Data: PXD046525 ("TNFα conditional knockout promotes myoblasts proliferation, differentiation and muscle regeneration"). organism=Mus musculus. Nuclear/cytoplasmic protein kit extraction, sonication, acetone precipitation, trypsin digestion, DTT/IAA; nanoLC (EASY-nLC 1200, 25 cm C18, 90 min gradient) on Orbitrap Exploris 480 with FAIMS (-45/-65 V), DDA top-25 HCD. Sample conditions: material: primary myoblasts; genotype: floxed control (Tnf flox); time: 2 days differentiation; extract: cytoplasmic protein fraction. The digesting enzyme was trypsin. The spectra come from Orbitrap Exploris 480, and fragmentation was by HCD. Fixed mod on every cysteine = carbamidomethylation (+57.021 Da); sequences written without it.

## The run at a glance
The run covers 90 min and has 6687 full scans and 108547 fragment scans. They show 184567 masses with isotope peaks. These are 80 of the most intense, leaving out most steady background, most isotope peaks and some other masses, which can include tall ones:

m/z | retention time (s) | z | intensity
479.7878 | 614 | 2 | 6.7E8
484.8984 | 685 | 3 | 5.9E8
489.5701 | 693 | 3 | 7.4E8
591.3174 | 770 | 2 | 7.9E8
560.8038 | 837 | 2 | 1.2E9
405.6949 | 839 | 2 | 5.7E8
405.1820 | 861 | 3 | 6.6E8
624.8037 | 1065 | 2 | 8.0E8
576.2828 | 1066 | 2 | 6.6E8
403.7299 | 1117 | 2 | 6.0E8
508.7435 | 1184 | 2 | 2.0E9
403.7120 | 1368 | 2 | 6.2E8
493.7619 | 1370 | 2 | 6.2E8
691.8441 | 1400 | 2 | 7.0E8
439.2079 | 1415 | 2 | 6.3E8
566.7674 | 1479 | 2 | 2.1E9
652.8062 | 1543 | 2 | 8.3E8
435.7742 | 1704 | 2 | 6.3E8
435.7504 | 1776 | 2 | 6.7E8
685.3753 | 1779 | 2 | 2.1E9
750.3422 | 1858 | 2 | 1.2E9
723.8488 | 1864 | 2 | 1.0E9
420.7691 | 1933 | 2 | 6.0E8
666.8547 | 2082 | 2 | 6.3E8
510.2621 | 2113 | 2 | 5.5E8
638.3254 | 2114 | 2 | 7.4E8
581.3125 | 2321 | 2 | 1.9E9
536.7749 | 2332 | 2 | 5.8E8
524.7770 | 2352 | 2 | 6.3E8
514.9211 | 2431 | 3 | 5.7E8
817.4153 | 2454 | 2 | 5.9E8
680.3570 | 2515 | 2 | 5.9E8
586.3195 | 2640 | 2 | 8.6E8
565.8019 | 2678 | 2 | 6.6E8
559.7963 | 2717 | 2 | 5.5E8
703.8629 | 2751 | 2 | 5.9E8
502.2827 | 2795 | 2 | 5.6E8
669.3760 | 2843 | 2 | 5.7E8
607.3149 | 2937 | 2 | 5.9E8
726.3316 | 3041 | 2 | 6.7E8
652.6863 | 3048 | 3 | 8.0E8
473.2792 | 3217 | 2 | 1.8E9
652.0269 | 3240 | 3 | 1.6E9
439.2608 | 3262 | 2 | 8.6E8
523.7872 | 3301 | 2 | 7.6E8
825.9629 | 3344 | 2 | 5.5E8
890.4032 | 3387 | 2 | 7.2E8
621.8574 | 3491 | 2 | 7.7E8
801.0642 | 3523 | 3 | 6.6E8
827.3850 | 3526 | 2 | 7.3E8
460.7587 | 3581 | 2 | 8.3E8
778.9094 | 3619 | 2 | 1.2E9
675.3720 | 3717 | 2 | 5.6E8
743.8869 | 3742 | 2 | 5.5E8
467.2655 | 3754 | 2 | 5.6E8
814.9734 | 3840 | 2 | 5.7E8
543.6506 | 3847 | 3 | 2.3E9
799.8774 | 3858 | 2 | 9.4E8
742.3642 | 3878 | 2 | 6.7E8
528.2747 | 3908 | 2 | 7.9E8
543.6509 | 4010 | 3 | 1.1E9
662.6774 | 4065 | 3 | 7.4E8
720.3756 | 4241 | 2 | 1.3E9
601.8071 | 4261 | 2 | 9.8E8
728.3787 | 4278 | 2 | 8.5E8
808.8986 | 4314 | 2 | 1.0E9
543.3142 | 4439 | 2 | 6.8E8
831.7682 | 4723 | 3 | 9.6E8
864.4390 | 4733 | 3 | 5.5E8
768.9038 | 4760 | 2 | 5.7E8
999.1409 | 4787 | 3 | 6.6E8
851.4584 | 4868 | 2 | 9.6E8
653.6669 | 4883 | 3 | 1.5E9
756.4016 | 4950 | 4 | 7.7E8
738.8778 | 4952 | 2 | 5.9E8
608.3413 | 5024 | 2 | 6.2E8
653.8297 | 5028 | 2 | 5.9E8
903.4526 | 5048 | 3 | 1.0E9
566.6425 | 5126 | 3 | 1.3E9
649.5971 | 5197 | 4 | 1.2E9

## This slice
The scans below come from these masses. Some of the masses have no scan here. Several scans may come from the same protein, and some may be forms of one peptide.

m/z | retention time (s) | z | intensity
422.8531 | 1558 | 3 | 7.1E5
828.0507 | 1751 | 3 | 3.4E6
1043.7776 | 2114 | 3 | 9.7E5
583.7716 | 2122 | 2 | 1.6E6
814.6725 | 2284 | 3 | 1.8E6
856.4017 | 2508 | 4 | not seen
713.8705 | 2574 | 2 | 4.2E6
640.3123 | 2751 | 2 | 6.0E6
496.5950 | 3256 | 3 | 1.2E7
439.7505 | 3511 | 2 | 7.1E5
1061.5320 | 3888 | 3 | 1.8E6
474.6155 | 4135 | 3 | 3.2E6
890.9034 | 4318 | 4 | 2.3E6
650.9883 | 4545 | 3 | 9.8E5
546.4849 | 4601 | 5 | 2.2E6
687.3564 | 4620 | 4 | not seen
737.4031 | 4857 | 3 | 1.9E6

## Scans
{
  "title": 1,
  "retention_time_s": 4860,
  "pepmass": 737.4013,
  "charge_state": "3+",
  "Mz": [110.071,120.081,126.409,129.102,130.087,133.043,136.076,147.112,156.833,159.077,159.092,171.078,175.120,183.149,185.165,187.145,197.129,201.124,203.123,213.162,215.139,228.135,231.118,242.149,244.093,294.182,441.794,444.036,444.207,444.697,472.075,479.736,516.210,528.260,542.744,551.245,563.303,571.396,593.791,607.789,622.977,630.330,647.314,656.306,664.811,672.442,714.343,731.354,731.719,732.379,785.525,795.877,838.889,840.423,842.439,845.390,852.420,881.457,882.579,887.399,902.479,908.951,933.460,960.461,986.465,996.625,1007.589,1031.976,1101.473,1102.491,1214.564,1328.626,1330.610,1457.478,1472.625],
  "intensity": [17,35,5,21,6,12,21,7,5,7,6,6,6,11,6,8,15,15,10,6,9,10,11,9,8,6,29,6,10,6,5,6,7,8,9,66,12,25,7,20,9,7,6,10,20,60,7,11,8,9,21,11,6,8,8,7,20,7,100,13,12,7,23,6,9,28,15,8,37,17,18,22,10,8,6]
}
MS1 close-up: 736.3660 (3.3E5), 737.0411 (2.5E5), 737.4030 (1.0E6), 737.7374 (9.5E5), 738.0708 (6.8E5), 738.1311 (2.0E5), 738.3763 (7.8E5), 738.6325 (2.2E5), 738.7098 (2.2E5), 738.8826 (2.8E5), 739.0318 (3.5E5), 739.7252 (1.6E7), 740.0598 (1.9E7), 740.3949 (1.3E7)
Proposed sequence: KEEHESFVDINPLTGIILR
Certainty: secure, 99%
Source protein: Lysosome membrane protein 2 (Scarb2, O35114)
Peak labels: 175.120 [y1+ +R], 571.396 [y5+], 672.442 [y6+ +T], 785.525 [y7+ +L], 882.579 [y8+ +P], 441.794 [y8++], 996.625 [y9+ +N], 887.399 [b7+], 444.207 [b7++], 986.465 [b8+ +V], 1101.473 [b9+ +D], 551.245 [b9++], 1214.564 [b10+ +I], 607.789 [b10++], 1328.626 [b11+ +N], 664.811 [b11++], 656.306 [b11-NH3++], 731.719 [parent-NH3+++], 159.077 [internal TG], 187.145 [internal LT-CO], 197.129 [internal LT-H2O], 215.139 [internal LT], 228.135 [internal IN], 110.071 [immonium H], 120.081 [immonium F]

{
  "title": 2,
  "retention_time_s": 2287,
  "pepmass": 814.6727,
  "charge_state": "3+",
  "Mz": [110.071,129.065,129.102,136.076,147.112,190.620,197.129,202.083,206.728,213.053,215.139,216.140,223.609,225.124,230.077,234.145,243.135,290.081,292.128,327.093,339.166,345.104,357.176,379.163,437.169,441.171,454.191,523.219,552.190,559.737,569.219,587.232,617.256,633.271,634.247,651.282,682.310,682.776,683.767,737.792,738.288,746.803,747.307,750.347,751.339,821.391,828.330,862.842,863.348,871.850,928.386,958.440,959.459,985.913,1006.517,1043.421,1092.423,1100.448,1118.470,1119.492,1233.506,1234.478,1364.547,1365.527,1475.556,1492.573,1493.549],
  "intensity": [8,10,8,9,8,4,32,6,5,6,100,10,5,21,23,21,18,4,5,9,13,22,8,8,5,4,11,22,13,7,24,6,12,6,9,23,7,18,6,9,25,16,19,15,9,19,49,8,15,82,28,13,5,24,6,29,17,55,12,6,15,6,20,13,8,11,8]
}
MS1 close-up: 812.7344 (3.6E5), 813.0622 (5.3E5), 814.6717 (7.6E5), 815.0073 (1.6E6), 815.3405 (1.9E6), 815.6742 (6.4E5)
Proposed sequence: EINDDLSYQMDCHAVQCESK
Certainty: secure, 99%
Source protein: PTB-containing, cubilin and LRP1-interacting protein (Pid1, Q3UBG2)
Peak labels: 147.112 [y1+ +K], 234.145 [y2+ +S], 523.219 [y4+ +CE], 651.282 [y5+ +Q], 750.347 [y6+ +V], 821.391 [y7+ +A], 958.440 [y8+ +H], 1118.470 [y9+ +C], 559.737 [y9++], 1233.506 [y10+ +D], 617.256 [y10++], 1364.547 [y11+ +M], 682.776 [y11++], 1492.573 [y12+ +Q], 746.803 [y12++], 828.330 [y13++ +Y], 871.850 [y14++ +S], 928.386 [y15++ +L], 985.913 [y16++ +D], 1043.421 [y17++ +D], 1100.448 [y18++ +N], 243.135 [b2+ +EI], 357.176 [b3+ +N], 587.232 [b5+ +DD], 129.102 [y1-H2O+], 633.271 [y5-H2O+], 634.247 [y5-NH3+], 1475.556 [y12-NH3+], 737.792 [y12-H2O++], 738.288 [y12-NH3++], 862.842 [y14-H2O++], 863.348 [y14-NH3++], 225.124 [b2-H2O+], 339.166 [b3-H2O+], 454.191 [b4-H2O+], 569.219 [b5-H2O+], 682.310 [b6-H2O+], 215.139 [a2+], 202.083 [internal ND-CO], 230.077 [internal ND], 290.081 [internal CE], 292.128 [internal YQ], 345.104 [internal NDD], 379.163 [internal SYQ], 110.071 [immonium H], 136.076 [immonium Y], 216.140 [a2+ isotope], 747.307 [y12++ isotope]

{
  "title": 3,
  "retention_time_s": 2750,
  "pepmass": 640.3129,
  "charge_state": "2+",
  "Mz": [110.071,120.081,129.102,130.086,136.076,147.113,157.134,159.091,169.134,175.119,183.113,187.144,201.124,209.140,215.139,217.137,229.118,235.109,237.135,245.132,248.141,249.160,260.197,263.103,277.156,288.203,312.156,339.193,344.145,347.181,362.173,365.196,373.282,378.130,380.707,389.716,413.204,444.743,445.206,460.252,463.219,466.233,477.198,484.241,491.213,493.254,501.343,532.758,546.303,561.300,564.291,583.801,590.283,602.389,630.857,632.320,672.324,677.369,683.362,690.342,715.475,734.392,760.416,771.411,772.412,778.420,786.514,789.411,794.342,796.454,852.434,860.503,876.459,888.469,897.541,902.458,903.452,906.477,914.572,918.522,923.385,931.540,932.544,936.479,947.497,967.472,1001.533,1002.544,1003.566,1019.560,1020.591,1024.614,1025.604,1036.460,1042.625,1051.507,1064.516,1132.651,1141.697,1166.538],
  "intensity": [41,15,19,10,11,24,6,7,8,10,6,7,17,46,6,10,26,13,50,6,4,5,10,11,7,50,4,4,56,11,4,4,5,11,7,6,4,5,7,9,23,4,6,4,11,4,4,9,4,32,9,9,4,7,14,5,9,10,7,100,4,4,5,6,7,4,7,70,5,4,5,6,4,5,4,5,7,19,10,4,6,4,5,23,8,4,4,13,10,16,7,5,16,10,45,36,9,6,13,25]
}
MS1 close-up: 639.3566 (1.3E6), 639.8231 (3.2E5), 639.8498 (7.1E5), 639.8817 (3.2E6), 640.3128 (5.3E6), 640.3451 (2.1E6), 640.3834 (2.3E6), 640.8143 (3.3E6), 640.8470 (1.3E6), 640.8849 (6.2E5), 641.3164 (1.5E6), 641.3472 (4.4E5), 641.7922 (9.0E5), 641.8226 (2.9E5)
Proposed sequence: LDDFVETGDIR
Certainty: secure, 99%
Source protein: Lysosome membrane protein 2 (Scarb2, O35114)
Peak labels: 175.119 [y1+ +R], 288.203 [y2+ +I], 460.252 [y4+ +GD], 561.300 [y5+ +T], 690.342 [y6+ +E], 789.411 [y7+ +V], 936.479 [y8+ +F], 1051.507 [y9+ +D], 1166.538 [y10+ +D], 229.118 [b2+ +LD], 344.145 [b3+ +D], 491.213 [b4+ +F], 590.283 [b5+ +V], 201.124 [a2+], 463.219 [a4+], 362.173 [internal DFV], 378.130 [internal DDF], 477.198 [internal DDFV], 120.081 [immonium F]
Apparently also in the isolation window: HVQQALTQLLK, charge 2, m/z 639.88; its peaks: 147.113 [y1+], 237.135 [b2+], 260.197 [y2+], 365.196 [b3+], 373.282 [y3+], 493.254 [b4+], 501.343 [y4+], 564.291 [b5+], 602.389 [y5+], 677.369 [b6+], 715.475 [y6+], 778.420 [b7+], 786.514 [y7+], 906.477 [b8+], 914.572 [y8+], 1019.560 [b9+], 1042.625 [y9+], 1132.651 [b10+], 1141.697 [y10+]

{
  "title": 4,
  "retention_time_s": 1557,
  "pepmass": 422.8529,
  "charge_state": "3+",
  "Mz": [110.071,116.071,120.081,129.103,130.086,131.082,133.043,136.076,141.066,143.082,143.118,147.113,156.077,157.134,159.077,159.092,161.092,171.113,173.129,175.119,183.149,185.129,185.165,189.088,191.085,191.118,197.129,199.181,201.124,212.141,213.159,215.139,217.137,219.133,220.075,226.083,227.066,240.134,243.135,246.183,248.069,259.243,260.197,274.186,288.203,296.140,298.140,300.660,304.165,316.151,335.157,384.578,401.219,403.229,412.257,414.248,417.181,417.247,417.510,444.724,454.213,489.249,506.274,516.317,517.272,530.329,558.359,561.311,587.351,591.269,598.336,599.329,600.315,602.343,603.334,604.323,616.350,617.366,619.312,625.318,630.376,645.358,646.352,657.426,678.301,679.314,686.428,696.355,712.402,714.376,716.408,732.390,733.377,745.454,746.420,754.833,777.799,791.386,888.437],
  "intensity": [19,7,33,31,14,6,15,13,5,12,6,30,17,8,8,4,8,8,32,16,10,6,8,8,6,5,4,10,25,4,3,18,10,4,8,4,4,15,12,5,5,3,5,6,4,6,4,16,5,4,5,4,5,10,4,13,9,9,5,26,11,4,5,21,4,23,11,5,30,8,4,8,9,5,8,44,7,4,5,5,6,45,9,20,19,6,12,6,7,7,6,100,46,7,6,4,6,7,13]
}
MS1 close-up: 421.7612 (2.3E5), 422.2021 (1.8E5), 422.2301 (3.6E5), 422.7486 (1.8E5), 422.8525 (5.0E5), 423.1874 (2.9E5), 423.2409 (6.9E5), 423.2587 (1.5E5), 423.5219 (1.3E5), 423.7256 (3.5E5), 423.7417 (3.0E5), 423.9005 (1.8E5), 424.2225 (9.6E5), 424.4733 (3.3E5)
Proposed sequence: CSMPLSHCFK
Certainty: secure, 99%
Source protein: 2',5'-phosphodiesterase 12 (Pde12, Q3TIU4)
Peak labels: 147.113 [y1+ +K], 454.213 [y3+ +CF], 591.269 [y4+ +H], 296.140 [y4++], 678.301 [y5+ +S], 791.386 [y6+ +L], 888.437 [y7+ +P], 444.724 [y7++], 248.069 [b2+ +CS], 129.103 [y1-H2O+], 130.086 [y1-NH3+], 133.043 [a1+], 220.075 [a2+], 417.181 [parent-NH3+++], 110.071 [immonium H], 120.081 [immonium F]

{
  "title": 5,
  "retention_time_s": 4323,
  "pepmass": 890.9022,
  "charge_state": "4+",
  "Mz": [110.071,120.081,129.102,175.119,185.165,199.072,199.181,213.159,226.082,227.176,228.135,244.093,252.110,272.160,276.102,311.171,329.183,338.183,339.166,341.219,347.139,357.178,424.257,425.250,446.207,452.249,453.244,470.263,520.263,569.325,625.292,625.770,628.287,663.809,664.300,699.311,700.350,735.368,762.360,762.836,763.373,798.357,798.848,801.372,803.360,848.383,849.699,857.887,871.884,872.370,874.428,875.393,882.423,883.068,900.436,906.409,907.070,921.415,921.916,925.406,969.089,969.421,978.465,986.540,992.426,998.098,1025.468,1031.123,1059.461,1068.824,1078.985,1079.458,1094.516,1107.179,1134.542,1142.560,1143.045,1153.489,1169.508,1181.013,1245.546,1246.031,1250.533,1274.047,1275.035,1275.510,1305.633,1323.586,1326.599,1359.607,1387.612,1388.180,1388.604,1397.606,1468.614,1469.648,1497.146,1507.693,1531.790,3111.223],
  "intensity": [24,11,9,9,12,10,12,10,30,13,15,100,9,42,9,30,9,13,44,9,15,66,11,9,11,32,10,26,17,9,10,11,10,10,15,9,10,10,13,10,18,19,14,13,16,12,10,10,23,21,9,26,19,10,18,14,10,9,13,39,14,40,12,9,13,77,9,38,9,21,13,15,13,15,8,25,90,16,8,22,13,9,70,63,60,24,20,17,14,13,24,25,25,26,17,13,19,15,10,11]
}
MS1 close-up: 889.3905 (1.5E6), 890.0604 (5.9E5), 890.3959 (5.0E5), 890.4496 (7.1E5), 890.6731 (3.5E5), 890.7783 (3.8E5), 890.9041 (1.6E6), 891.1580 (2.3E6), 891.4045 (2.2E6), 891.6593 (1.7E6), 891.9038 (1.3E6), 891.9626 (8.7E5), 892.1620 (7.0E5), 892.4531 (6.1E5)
Proposed sequence: ENILVSMGAVGEGFHNYHHAFPYDYSASEYR
Certainty: secure, 99%
Source protein: Stearoyl-CoA desaturase 2 (Scd2, P13011)
Peak labels: 175.119 [y1+ +R], 338.183 [y2+ +Y], 625.292 [y5+ +ASE], 875.393 [y7+ +YS], 1153.489 [y9+ +YD], 1250.533 [y10+ +P], 625.770 [y10++], 1397.606 [y11+ +F], 699.311 [y11++], 803.360 [y13++ +HA], 871.884 [y14++ +H], 1078.985 [y17++ +HNY], 1181.013 [y19++ +GF], 1245.546 [y20++ +E], 1274.047 [y21++ +G], 849.699 [y21+++], 1323.586 [y22++ +V], 906.409 [y23+++ +A], 1387.612 [y24++ +G], 925.406 [y24+++], 969.089 [y25+++ +M], 998.098 [y26+++ +S], 1031.123 [y27+++ +V], 1068.824 [y28+++ +L], 244.093 [b2+ +EN], 357.178 [b3+ +I], 470.263 [b4+ +L], 569.325 [b5+ +V], 978.465 [b18++], 226.082 [b2-H2O+], 339.166 [b3-H2O+], 452.249 [b4-H2O+], 762.360 [b15-H2O++], 329.183 [a3+], 185.165 [internal LV-CO], 199.181 [internal IL-CO], 213.159 [internal LV], 227.176 [internal IL], 228.135 [internal NI], 252.110 [internal HN], 276.102 [internal SMG], 341.219 [internal NIL], 347.139 [internal SMGA], 110.071 [immonium H], 120.081 [immonium F], 969.421 [y25+++ isotope]

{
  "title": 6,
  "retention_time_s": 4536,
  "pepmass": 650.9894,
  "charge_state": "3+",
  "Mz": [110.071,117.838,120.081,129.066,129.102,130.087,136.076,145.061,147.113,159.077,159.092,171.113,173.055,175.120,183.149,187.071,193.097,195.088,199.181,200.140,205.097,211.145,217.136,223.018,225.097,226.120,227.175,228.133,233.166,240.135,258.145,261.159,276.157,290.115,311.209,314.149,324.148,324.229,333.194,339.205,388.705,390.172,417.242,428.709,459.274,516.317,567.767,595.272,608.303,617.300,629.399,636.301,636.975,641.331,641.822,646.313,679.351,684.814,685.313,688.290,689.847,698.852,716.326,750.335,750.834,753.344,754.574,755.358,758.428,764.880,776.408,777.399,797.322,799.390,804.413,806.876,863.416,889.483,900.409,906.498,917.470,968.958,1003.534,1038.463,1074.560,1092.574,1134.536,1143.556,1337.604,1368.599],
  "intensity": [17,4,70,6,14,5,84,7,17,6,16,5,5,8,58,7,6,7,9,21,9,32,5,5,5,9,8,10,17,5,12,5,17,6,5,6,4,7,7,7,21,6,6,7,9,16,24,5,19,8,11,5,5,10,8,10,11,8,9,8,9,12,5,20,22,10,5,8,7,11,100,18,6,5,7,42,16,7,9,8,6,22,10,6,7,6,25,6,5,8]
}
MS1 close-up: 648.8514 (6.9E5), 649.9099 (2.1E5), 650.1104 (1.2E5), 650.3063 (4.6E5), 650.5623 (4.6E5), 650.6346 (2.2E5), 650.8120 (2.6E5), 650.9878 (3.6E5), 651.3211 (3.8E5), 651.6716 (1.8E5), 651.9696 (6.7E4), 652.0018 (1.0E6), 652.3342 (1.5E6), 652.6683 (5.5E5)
Proposed sequence: GAPIIMSFPHFYQADEK
Certainty: secure, 99%
Source protein: Lysosome membrane protein 2 (Scarb2, O35114)
Peak labels: 147.113 [y1+ +K], 276.157 [y2+ +E], 753.344 [y6+], 900.409 [y7+ +F], 1134.536 [y9+ +PH], 567.767 [y9++], 1368.599 [y11+ +SF], 684.814 [y11++], 750.335 [y12++ +M], 806.876 [y13++ +I], 863.416 [y14++ +I], 608.303 [y15+++ +P], 129.066 [b2+ +GA], 226.120 [b3+ +P], 339.205 [b4+ +I], 129.102 [y1-H2O+], 130.087 [y1-NH3+], 258.145 [y2-H2O+], 311.209 [a4+], 324.229 [internal PII], 110.071 [immonium H], 120.081 [immonium F], 136.076 [immonium Y], 685.313 [y11++ isotope], 750.834 [y12++ isotope]

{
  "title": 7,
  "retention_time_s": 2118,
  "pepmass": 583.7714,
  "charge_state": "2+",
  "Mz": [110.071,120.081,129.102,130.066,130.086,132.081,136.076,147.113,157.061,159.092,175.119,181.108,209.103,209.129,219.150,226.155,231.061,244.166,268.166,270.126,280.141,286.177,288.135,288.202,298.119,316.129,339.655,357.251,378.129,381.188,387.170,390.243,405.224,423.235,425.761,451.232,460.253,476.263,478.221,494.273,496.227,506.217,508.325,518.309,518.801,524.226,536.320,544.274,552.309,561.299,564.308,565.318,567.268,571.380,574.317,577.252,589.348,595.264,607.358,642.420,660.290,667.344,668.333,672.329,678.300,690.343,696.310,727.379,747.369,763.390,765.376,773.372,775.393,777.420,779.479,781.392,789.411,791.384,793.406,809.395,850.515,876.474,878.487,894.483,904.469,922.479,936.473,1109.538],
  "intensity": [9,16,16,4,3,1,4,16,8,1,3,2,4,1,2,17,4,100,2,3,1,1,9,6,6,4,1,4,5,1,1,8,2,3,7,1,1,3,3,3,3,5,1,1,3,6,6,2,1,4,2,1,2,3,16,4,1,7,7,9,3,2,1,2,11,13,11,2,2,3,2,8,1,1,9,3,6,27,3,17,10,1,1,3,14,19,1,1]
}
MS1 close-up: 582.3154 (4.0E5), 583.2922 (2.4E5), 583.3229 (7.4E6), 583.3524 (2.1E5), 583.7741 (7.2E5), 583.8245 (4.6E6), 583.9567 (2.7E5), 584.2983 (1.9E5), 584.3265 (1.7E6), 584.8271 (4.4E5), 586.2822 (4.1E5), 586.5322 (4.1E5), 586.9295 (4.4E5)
Relative to scan 3, the neutral mass is about 113.08 Da lighter. Recurring here: scan 3's y1+, y2+, y4+, y5+, y6+, y7+ and y8+. Moved by the same mass: that scan's b3+ to 231.061 (b2+ here), b4+ to 378.129 (b3+ here).
Proposed sequence: DDFVETGDIR
Certainty: probable, 90%
Source protein: Lysosome membrane protein 2 (Scarb2, O35114)
Peak labels: 175.119 [y1+ +R], 288.202 [y2+ +I], 460.253 [y4+ +GD], 561.299 [y5+ +T], 690.343 [y6+ +E], 789.411 [y7+ +V], 936.473 [y8+ +F], 231.061 [b2+ +DD], 378.129 [b3+ +F], 544.274 [y5-NH3+], 672.329 [y6-H2O+], 120.081 [immonium F]

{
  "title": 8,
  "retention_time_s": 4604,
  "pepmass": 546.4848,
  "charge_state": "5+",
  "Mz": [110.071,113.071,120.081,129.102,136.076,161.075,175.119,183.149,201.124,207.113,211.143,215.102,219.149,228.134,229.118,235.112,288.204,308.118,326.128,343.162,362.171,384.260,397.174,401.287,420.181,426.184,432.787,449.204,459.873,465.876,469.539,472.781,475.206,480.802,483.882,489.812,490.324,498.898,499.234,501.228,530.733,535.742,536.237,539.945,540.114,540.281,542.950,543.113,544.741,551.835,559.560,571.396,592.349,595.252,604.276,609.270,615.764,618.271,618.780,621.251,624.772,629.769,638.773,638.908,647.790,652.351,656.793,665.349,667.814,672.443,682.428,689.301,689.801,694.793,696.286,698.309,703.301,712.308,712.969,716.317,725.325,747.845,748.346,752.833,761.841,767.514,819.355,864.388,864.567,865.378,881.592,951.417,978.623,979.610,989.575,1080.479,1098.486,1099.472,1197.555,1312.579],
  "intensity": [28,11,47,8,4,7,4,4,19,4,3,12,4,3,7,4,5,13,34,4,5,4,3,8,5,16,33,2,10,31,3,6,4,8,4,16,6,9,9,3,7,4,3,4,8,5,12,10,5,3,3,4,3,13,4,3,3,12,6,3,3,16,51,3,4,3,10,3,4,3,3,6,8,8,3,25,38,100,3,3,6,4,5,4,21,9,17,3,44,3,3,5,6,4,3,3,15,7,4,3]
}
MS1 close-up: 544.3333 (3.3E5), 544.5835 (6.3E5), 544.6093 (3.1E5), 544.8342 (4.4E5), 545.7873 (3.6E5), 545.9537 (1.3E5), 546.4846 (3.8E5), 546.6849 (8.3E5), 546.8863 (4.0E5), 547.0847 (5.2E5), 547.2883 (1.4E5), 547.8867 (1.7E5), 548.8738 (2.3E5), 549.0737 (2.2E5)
Proposed sequence: GMHPNKEEHESFVDINPLT(-h2o)GIILR
Certainty: favoured, 65%
Alternatives: anything else (outside chance, 35%)
Source protein: Lysosome membrane protein 2 (Scarb2, O35114), if the peptide is right
Peak labels: 175.119 [y1+ +R], 288.204 [y2+ +L], 401.287 [y3+ +I], 571.396 [y5+ +GI], 767.514 [y7+ +LT(-h2o)], 384.260 [y7++], 864.567 [y8+ +P], 432.787 [y8++], 489.812 [y9++ +N], 326.128 [b3+ +GMH], 530.733 [b9++], 595.252 [b10++ +E], 397.174 [b10+++], 638.773 [b11++ +S], 426.184 [b11+++], 712.308 [b12++ +F], 475.206 [b12+++], 761.841 [b13++ +V], 819.355 [b14++ +D], 480.802 [y9-H2O++], 308.118 [b3-H2O+], 629.769 [b11-H2O++], 703.301 [b12-H2O++], 752.833 [b13-H2O++], 161.075 [a2+], 183.149 [internal PL-CO], 201.124 [internal DI-CO], 211.143 [internal PL], 215.102 [internal VD], 228.134 [internal IN], 229.118 [internal DI], 343.162 [internal DIN], 362.171 [internal FVD], 449.204 [internal SFVD], 501.228 [internal NKEE], 110.071 [immonium H], 120.081 [immonium F]

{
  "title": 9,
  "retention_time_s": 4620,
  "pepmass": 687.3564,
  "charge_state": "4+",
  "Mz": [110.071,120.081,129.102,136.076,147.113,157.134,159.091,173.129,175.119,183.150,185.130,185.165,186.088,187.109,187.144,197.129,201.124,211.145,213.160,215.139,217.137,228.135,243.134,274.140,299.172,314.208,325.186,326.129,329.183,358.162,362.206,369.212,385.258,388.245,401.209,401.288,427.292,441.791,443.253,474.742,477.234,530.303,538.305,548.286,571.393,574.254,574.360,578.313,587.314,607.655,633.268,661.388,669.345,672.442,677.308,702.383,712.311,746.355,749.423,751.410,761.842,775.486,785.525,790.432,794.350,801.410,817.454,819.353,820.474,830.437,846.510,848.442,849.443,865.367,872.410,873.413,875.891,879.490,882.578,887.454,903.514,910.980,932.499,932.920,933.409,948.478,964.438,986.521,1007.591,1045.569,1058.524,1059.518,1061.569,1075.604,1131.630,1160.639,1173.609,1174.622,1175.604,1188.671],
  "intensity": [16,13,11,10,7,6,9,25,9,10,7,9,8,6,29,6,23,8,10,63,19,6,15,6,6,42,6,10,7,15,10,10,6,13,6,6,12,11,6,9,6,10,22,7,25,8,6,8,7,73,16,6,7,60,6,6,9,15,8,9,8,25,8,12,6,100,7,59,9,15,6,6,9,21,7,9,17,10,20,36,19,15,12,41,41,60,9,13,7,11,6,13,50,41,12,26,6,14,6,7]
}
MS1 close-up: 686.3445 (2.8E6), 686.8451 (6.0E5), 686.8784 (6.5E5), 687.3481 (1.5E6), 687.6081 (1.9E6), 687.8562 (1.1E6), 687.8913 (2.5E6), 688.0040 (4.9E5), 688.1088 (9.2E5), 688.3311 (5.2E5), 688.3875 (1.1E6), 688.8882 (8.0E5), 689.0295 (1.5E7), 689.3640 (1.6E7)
Compared with scan 1, this peptide measures about 536.21 Da heavier. The peaks in common include that scan's y1+, y5+, y6+, y7+, y8+ and y8++. Shifted by that mass, divided by the ion's charge: scan 1's b7++ to 712.311 (b12++ here), b9++ to 819.353 (b14++ here), b10++ to 875.891 (b15++ here), b11++ to 932.920 (b16++ here).
Proposed sequence: GMHPNKEEHESFVDINPLTGIILR
Certainty: secure, 99%
Source protein: Lysosome membrane protein 2 (Scarb2, O35114)
Peak labels: 175.119 [y1+ +R], 401.288 [y3+ +IL], 571.393 [y5+ +GI], 672.442 [y6+ +T], 785.525 [y7+ +L], 882.578 [y8+ +P], 441.791 [y8++], 326.129 [b3+ +GMH], 712.311 [b12++], 761.842 [b13++ +V], 819.353 [b14++ +D], 875.891 [b15++ +I], 932.920 [b16++ +N], 325.186 [internal INP], 369.212 [internal PLTG], 110.071 [immonium H], 120.081 [immonium F]
Apparently also in the isolation window: TLVLFPNIDAGSK, charge 2, m/z 687.89; its peaks: 147.113 [y1+], 215.139 [b2+], 314.208 [b3+], 362.206 [y4+], 427.292 [b4+], 477.234 [y5+], 574.360 [b5+], 801.410 [y8+], 948.478 [y9+], 1061.569 [y10+], 1160.639 [y11+]

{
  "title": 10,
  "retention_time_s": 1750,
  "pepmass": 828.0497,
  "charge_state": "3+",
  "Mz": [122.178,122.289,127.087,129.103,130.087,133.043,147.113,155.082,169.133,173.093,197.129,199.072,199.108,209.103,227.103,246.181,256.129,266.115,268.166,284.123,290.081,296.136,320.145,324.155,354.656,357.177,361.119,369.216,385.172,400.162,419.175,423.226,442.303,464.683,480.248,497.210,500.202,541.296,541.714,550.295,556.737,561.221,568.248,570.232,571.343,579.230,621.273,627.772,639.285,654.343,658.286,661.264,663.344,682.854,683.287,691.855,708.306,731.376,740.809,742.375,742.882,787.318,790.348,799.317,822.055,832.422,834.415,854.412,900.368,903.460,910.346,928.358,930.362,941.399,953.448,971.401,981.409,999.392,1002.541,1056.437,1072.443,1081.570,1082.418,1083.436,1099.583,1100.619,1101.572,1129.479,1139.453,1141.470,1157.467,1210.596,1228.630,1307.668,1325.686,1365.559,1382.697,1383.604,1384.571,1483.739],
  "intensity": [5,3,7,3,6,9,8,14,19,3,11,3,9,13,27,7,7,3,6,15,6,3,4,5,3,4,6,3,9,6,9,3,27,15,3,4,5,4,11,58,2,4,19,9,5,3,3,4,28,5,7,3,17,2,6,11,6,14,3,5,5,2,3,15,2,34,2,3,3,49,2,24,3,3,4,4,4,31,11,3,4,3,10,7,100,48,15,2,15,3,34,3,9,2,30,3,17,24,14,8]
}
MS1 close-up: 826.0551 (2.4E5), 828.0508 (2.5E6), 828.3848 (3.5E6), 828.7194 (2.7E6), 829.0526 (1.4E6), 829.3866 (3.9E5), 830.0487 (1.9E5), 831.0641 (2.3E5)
Proposed sequence: AHSSGGAACEATGPEPVATCEPVVK
Certainty: secure, 99%
Source protein: 2',5'-phosphodiesterase 12 (Pde12, Q3TIU4)
Peak labels: 147.113 [y1+ +K], 246.181 [y2+ +V], 442.303 [y4+ +PV], 571.343 [y5+ +E], 731.376 [y6+ +C], 832.422 [y7+ +T], 903.460 [y8+ +A], 1002.541 [y9+ +V], 1099.583 [y10+ +P], 550.295 [y10++], 1228.630 [y11+ +E], 1325.686 [y12+ +P], 663.344 [y12++], 1382.697 [y13+ +G], 691.855 [y13++], 1483.739 [y14+ +T], 742.375 [y14++], 209.103 [b2+ +AH], 296.136 [b3+ +S], 497.210 [b6+ +SGG], 568.248 [b7+ +A], 639.285 [b8+ +A], 320.145 [b8++], 799.317 [b9+ +C], 400.162 [b9++], 928.358 [b10+ +E], 464.683 [b10++], 999.392 [b11+ +A], 500.202 [b11++], 1157.467 [b13+ +TG], 579.230 [b13++], 627.772 [b14++ +P], 740.809 [b16++ +EP], 790.348 [b17++ +V], 129.103 [y1-H2O+], 130.087 [y1-NH3+], 1081.570 [y10-H2O+], 541.296 [y10-H2O++], 1307.668 [y12-H2O+], 654.343 [y12-H2O++], 682.854 [y13-H2O++], 621.273 [b8-H2O+], 910.346 [b10-H2O+], 1082.418 [b12-H2O+], 541.714 [b12-H2O++], 1139.453 [b13-H2O+], 570.232 [b13-H2O++], 1365.559 [b15-H2O+], 683.287 [b15-H2O++], 900.368 [a10+], 971.401 [a11+], 822.055 [parent-H2O+++], 127.087 [internal GP-CO], 155.082 [internal GP], 169.133 [internal PV-CO], 173.093 [internal AT], 197.129 [internal PV], 199.108 [internal PE-CO], 227.103 [internal PE], 256.129 [internal TGP], 266.115 [internal GPE-H2O], 268.166 [internal PVA], 284.123 [internal GPE], 290.081 [internal CE], 324.155 [internal PEP], 361.119 [internal ACE], 369.216 [internal PVAT], 385.172 [internal TGPE], 423.226 [internal PEPV], 658.286 [internal PVATCE], 133.043 [immonium C(cam)], 742.882 [y14++ isotope]

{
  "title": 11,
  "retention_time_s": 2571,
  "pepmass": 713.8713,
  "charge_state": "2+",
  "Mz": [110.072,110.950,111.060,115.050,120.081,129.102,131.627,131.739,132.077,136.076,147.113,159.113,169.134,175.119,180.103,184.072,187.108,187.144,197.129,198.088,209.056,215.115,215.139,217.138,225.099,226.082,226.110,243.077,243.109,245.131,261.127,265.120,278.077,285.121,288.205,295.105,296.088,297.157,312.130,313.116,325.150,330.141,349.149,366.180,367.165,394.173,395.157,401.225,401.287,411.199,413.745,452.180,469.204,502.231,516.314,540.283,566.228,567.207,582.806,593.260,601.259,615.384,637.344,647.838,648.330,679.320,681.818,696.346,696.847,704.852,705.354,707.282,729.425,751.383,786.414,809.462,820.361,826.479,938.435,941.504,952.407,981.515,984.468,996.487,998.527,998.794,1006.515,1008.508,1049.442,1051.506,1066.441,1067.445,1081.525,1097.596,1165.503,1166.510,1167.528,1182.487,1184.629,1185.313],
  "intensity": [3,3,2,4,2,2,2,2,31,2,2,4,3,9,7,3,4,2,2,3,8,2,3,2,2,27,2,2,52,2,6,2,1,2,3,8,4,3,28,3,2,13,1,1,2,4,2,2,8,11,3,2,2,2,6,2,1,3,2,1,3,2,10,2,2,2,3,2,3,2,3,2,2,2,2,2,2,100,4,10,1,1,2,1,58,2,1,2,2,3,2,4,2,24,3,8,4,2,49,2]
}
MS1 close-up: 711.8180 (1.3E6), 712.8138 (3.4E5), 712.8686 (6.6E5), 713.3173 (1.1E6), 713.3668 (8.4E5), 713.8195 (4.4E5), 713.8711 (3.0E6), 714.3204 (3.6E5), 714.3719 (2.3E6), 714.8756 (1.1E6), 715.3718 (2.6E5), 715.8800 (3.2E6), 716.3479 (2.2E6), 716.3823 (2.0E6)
Proposed sequence: NQSVGDPNVDLIR
Certainty: secure, 99%
Source protein: Lysosome membrane protein 2 (Scarb2, O35114)
Peak labels: 175.119 [y1+ +R], 288.205 [y2+ +I], 401.287 [y3+ +L], 516.314 [y4+ +D], 615.384 [y5+ +V], 729.425 [y6+ +N], 826.479 [y7+ +P], 413.745 [y7++], 941.504 [y8+ +D], 998.527 [y9+ +G], 1097.596 [y10+ +V], 1184.629 [y11+ +S], 243.109 [b2+ +NQ], 330.141 [b3+ +S], 601.259 [b6+ +VGD], 647.838 [y12-H2O++], 648.330 [y12-NH3++], 225.099 [b2-H2O+], 226.082 [b2-NH3+], 312.130 [b3-H2O+], 313.116 [b3-NH3+], 411.199 [b4-H2O+], 469.204 [b5-NH3+], 215.115 [a2+], 705.354 [parent-NH3++], 159.113 [internal SV-CO], 187.108 [internal SV]

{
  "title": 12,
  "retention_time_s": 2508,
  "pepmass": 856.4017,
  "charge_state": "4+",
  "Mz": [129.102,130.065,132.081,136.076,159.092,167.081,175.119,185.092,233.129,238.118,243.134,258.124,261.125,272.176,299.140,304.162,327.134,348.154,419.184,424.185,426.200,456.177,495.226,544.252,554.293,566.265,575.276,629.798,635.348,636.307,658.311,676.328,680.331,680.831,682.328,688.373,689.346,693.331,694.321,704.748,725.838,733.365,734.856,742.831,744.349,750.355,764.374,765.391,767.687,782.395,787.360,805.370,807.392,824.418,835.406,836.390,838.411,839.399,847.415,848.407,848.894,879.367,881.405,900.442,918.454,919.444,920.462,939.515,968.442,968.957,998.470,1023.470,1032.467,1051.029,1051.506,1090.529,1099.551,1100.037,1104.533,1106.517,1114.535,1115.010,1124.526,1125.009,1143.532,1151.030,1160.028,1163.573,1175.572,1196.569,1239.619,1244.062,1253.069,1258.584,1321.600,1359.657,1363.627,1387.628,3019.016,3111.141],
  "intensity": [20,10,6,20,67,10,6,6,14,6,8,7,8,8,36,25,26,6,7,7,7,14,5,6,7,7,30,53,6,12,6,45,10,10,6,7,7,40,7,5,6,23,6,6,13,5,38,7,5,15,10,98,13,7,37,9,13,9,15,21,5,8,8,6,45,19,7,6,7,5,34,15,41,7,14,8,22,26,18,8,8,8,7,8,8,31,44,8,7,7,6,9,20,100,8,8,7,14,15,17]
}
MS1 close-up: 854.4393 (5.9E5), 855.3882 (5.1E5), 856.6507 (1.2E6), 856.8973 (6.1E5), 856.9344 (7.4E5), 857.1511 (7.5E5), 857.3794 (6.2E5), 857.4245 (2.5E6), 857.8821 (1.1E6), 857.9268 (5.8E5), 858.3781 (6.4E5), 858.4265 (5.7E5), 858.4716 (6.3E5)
Proposed sequence: EVKPGAAEPGDSGPASSSHSSQPSAWIETGVDER
Certainty: secure, 99%
Source protein: 2',5'-phosphodiesterase 12 (Pde12, Q3TIU4)
Peak labels: 175.119 [y1+ +R], 304.162 [y2+ +E], 419.184 [y3+ +D], 575.276 [y5+ +GV], 676.328 [y6+ +T], 805.370 [y7+ +E], 918.454 [y8+ +I], 1104.533 [y9+ +W], 1175.572 [y10+ +A], 1359.657 [y12+ +PS], 680.331 [y12++], 658.311 [y18+++], 1244.062 [y24++], 782.395 [b8+], 1051.506 [b11+ +PGD], 682.328 [b15++], 725.838 [b16++ +S], 881.405 [b19++ +SSH], 968.442 [b21++ +SS], 1032.467 [b22++ +Q], 1160.028 [b25++ +PSA], 1253.069 [b26++ +W], 787.360 [y7-H2O+], 900.442 [y8-H2O+], 544.252 [y9-NH3++], 635.348 [b7-H2O+], 919.444 [b10-NH3+], 1023.470 [b22-H2O++], 1151.030 [b25-H2O++], 167.081 [internal PS-H2O], 185.092 [internal PS], 243.134 [internal IE], 258.124 [internal AW], 426.200 [internal PGAAE], 159.092 [immonium W], 680.831 [y12++ isotope]
Apparently also in the isolation window: YYEPYYAAGPSYGGR, charge 2, m/z 857.38; its peaks: 327.134 [b2+], 456.177 [b3+], 636.307 [y6+], 693.331 [y7+], 764.374 [y8+], 835.406 [y9+], 998.470 [y10+], 1258.584 [y12+], 1387.628 [y13+]

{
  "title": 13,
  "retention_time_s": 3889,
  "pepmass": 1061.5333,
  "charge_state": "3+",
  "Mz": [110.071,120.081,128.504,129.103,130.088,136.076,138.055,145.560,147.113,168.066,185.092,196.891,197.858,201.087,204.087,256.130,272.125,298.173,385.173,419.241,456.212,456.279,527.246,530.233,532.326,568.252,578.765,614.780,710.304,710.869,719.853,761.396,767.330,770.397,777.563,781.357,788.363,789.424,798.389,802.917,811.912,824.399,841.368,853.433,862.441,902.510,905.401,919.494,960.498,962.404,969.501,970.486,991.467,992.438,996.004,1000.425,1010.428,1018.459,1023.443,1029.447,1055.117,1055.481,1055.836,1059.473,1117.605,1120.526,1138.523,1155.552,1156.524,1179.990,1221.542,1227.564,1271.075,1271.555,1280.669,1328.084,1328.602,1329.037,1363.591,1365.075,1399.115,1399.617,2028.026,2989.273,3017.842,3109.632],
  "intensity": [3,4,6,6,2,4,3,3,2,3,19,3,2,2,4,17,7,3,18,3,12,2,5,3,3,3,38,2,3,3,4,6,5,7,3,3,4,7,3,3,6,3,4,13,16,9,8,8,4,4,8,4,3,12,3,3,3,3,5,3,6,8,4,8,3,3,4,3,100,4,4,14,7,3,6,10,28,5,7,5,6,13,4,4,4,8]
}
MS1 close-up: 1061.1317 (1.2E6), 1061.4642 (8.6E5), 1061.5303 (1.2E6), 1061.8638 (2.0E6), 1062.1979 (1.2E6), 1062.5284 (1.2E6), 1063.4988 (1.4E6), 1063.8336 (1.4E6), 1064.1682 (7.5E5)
Proposed sequence: PAHILQEISGAYSATTTITAPPSGGQQN(deam)GGEK
Certainty: probable, 85%
Alternatives: anything else (outside chance, 15%)
Source protein: Stearoyl-CoA desaturase 2 (Scd2, P13011)
Peak labels: 147.113 [y1+ +K], 962.404 [y10+], 1059.473 [y11+ +P], 530.233 [y11++], 1156.524 [y12+ +P], 578.765 [y12++], 1227.564 [y13+ +A], 1328.602 [y14+ +T], 419.241 [b4+], 532.326 [b5+ +L], 789.424 [b7+ +QE], 902.510 [b8+ +I], 1117.605 [b11+ +SGA], 1280.669 [b12+ +Y], 770.397 [b15++ +SAT], 129.103 [y1-H2O+], 130.088 [y1-NH3+], 1138.523 [y12-H2O+], 710.869 [b14-H2O++], 761.396 [b15-H2O++], 811.912 [b16-H2O++], 862.441 [b17-H2O++], 969.501 [b19-H2O++], 1055.836 [parent-NH3+++], 185.092 [internal PS], 110.071 [immonium H], 136.076 [immonium Y]

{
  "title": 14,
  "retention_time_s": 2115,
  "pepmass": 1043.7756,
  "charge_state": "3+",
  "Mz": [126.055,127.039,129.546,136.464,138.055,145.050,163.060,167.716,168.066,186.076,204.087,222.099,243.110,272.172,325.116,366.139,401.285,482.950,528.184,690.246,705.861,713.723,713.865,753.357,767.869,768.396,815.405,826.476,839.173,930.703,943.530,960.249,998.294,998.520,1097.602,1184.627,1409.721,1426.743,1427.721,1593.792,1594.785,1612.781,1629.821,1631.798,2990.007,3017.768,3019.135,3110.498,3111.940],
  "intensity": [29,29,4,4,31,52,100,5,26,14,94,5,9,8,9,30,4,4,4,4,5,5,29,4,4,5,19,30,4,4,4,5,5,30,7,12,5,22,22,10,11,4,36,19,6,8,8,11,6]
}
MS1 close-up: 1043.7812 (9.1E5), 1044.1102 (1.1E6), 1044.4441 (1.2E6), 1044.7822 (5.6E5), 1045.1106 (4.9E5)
Proposed sequence: N(HexNAc2Hex8)QSVGDPNVDLIR
Certainty: probable, 90%
Source protein: Lysosome membrane protein 2 (Scarb2, O35114)
Peak labels: 401.285 [y3+ +LIR], 826.476 [y7+], 998.520 [y9+ +GD], 1097.602 [y10+ +V], 1184.627 [y11+ +S], 243.110 [b2+ +NQ], 138.055 [HexNAc fragment], 168.066 [HexNAc-2H2O], 186.076 [HexNAc-H2O], 204.087 [HexNAc], 366.139 [HexHexNAc], 528.184 [Hex2HexNAc], 713.865 [Y0++], 815.405 [Y1++], 1426.743 [Y0+], 1629.821 [Y1+]

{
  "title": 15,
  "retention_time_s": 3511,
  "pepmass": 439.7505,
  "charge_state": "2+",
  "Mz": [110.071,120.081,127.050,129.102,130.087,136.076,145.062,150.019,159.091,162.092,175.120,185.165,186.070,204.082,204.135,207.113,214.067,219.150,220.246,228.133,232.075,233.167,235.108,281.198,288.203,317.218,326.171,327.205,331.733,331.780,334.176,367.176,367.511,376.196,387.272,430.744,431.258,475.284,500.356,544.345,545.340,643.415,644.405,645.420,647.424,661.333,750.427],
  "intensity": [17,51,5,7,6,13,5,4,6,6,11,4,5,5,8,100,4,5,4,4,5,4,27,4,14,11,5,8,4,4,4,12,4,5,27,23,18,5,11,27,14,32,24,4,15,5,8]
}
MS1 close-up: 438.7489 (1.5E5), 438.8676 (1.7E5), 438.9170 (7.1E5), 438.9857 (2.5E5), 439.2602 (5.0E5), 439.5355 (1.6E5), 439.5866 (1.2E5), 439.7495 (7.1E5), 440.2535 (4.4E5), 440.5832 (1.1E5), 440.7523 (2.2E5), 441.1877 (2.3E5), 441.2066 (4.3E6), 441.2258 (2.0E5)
Proposed sequence: unassigned

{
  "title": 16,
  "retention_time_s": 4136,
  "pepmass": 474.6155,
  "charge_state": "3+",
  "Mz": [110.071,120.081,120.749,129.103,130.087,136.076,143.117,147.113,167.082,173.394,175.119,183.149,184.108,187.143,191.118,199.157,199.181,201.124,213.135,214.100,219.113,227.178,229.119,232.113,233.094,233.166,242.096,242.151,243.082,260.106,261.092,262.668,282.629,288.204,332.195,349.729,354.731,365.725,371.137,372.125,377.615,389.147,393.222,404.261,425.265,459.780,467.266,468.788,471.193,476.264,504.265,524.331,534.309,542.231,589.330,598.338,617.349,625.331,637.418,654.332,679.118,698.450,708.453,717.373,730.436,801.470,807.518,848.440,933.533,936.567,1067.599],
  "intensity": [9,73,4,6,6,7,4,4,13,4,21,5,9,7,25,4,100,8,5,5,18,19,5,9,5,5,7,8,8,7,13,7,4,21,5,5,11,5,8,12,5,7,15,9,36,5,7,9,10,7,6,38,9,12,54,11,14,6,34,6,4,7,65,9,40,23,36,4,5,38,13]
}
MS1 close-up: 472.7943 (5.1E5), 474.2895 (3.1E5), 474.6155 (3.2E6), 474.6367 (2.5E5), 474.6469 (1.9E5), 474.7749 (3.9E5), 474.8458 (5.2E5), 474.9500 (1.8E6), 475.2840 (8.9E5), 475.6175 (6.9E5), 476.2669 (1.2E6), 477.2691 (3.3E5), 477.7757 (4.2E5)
Proposed sequence: LIQMEVALVHIR
Certainty: secure, 99%
Source protein: 2',5'-phosphodiesterase 12 (Pde12, Q3TIU4)
Peak labels: 175.119 [y1+ +R], 288.204 [y2+ +I], 425.265 [y3+ +H], 213.135 [y3++], 524.331 [y4+ +V], 262.668 [y4++], 637.418 [y5+ +L], 708.453 [y6+ +A], 354.731 [y6++], 807.518 [y7+ +V], 404.261 [y7++], 936.567 [y8+ +E], 468.788 [y8++], 1067.599 [y9+ +M], 534.309 [y9++], 598.338 [y10++ +Q], 227.178 [b2+ +LI], 459.780 [y8-H2O++], 589.330 [y10-H2O++], 199.181 [a2+], 201.124 [internal EV-CO], 229.119 [internal EV], 232.113 [internal QM-CO], 233.094 [internal ME-CO], 242.151 [internal IQ], 243.082 [internal ME-H2O], 260.106 [internal QM], 261.092 [internal ME], 371.137 [internal QME-H2O], 389.147 [internal QME], 110.071 [immonium H]

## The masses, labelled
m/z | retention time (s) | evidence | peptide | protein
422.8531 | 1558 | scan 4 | CSMPLSHCFK | Pde12
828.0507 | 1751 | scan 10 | AHSSGGAACEATGPEPVATCEPVVK | Pde12
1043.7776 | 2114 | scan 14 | N(HexNAc2Hex8)QSVGDPNVDLIR | Scarb2
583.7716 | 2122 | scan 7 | DDFVETGDIR | Scarb2
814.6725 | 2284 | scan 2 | EINDDLSYQMDCHAVQCESK | Pid1
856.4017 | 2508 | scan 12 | EVKPGAAEPGDSGPASSSHSSQPSAWIETGVDER | Pde12
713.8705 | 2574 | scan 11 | NQSVGDPNVDLIR | Scarb2
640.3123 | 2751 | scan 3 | LDDFVETGDIR | Scarb2
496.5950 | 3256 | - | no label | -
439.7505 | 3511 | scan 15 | no label | -
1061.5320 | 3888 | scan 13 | PAHILQEISGAYSATTTITAPPSGGQQN(deam)GGEK | Scd2
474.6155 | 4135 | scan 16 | LIQMEVALVHIR | Pde12
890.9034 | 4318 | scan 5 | ENILVSMGAVGEGFHNYHHAFPYDYSASEYR | Scd2
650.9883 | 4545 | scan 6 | GAPIIMSFPHFYQADEK | Scarb2
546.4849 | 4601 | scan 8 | GMHPNKEEHESFVDINPLT(-h2o)GIILR (uncertain) | Scarb2, if the peptide is right
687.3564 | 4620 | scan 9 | GMHPNKEEHESFVDINPLTGIILR | Scarb2
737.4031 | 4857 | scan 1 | KEEHESFVDINPLTGIILR | Scarb2

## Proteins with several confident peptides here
- Scans 1, 3, 6, 7, 9, 11 and 14: 6 peptides of Lysosome membrane protein 2 (Scarb2, O35114). These scans cover residues 122-134, 332-348, 355-378 and 392-402 of its 478 residues. Scan 8 may belong here too.
- Scans 4, 10, 12 and 16: 4 peptides of 2',5'-phosphodiesterase 12 (Pde12, Q3TIU4). These scans cover residues 99-123, 199-232, 467-478 and 529-538 of its 608 residues.
- Scans 5 and 13: 2 peptides of Stearoyl-CoA desaturase 2 (Scd2, P13011). These scans cover residues 2-33 and 283-313 of its 358 residues.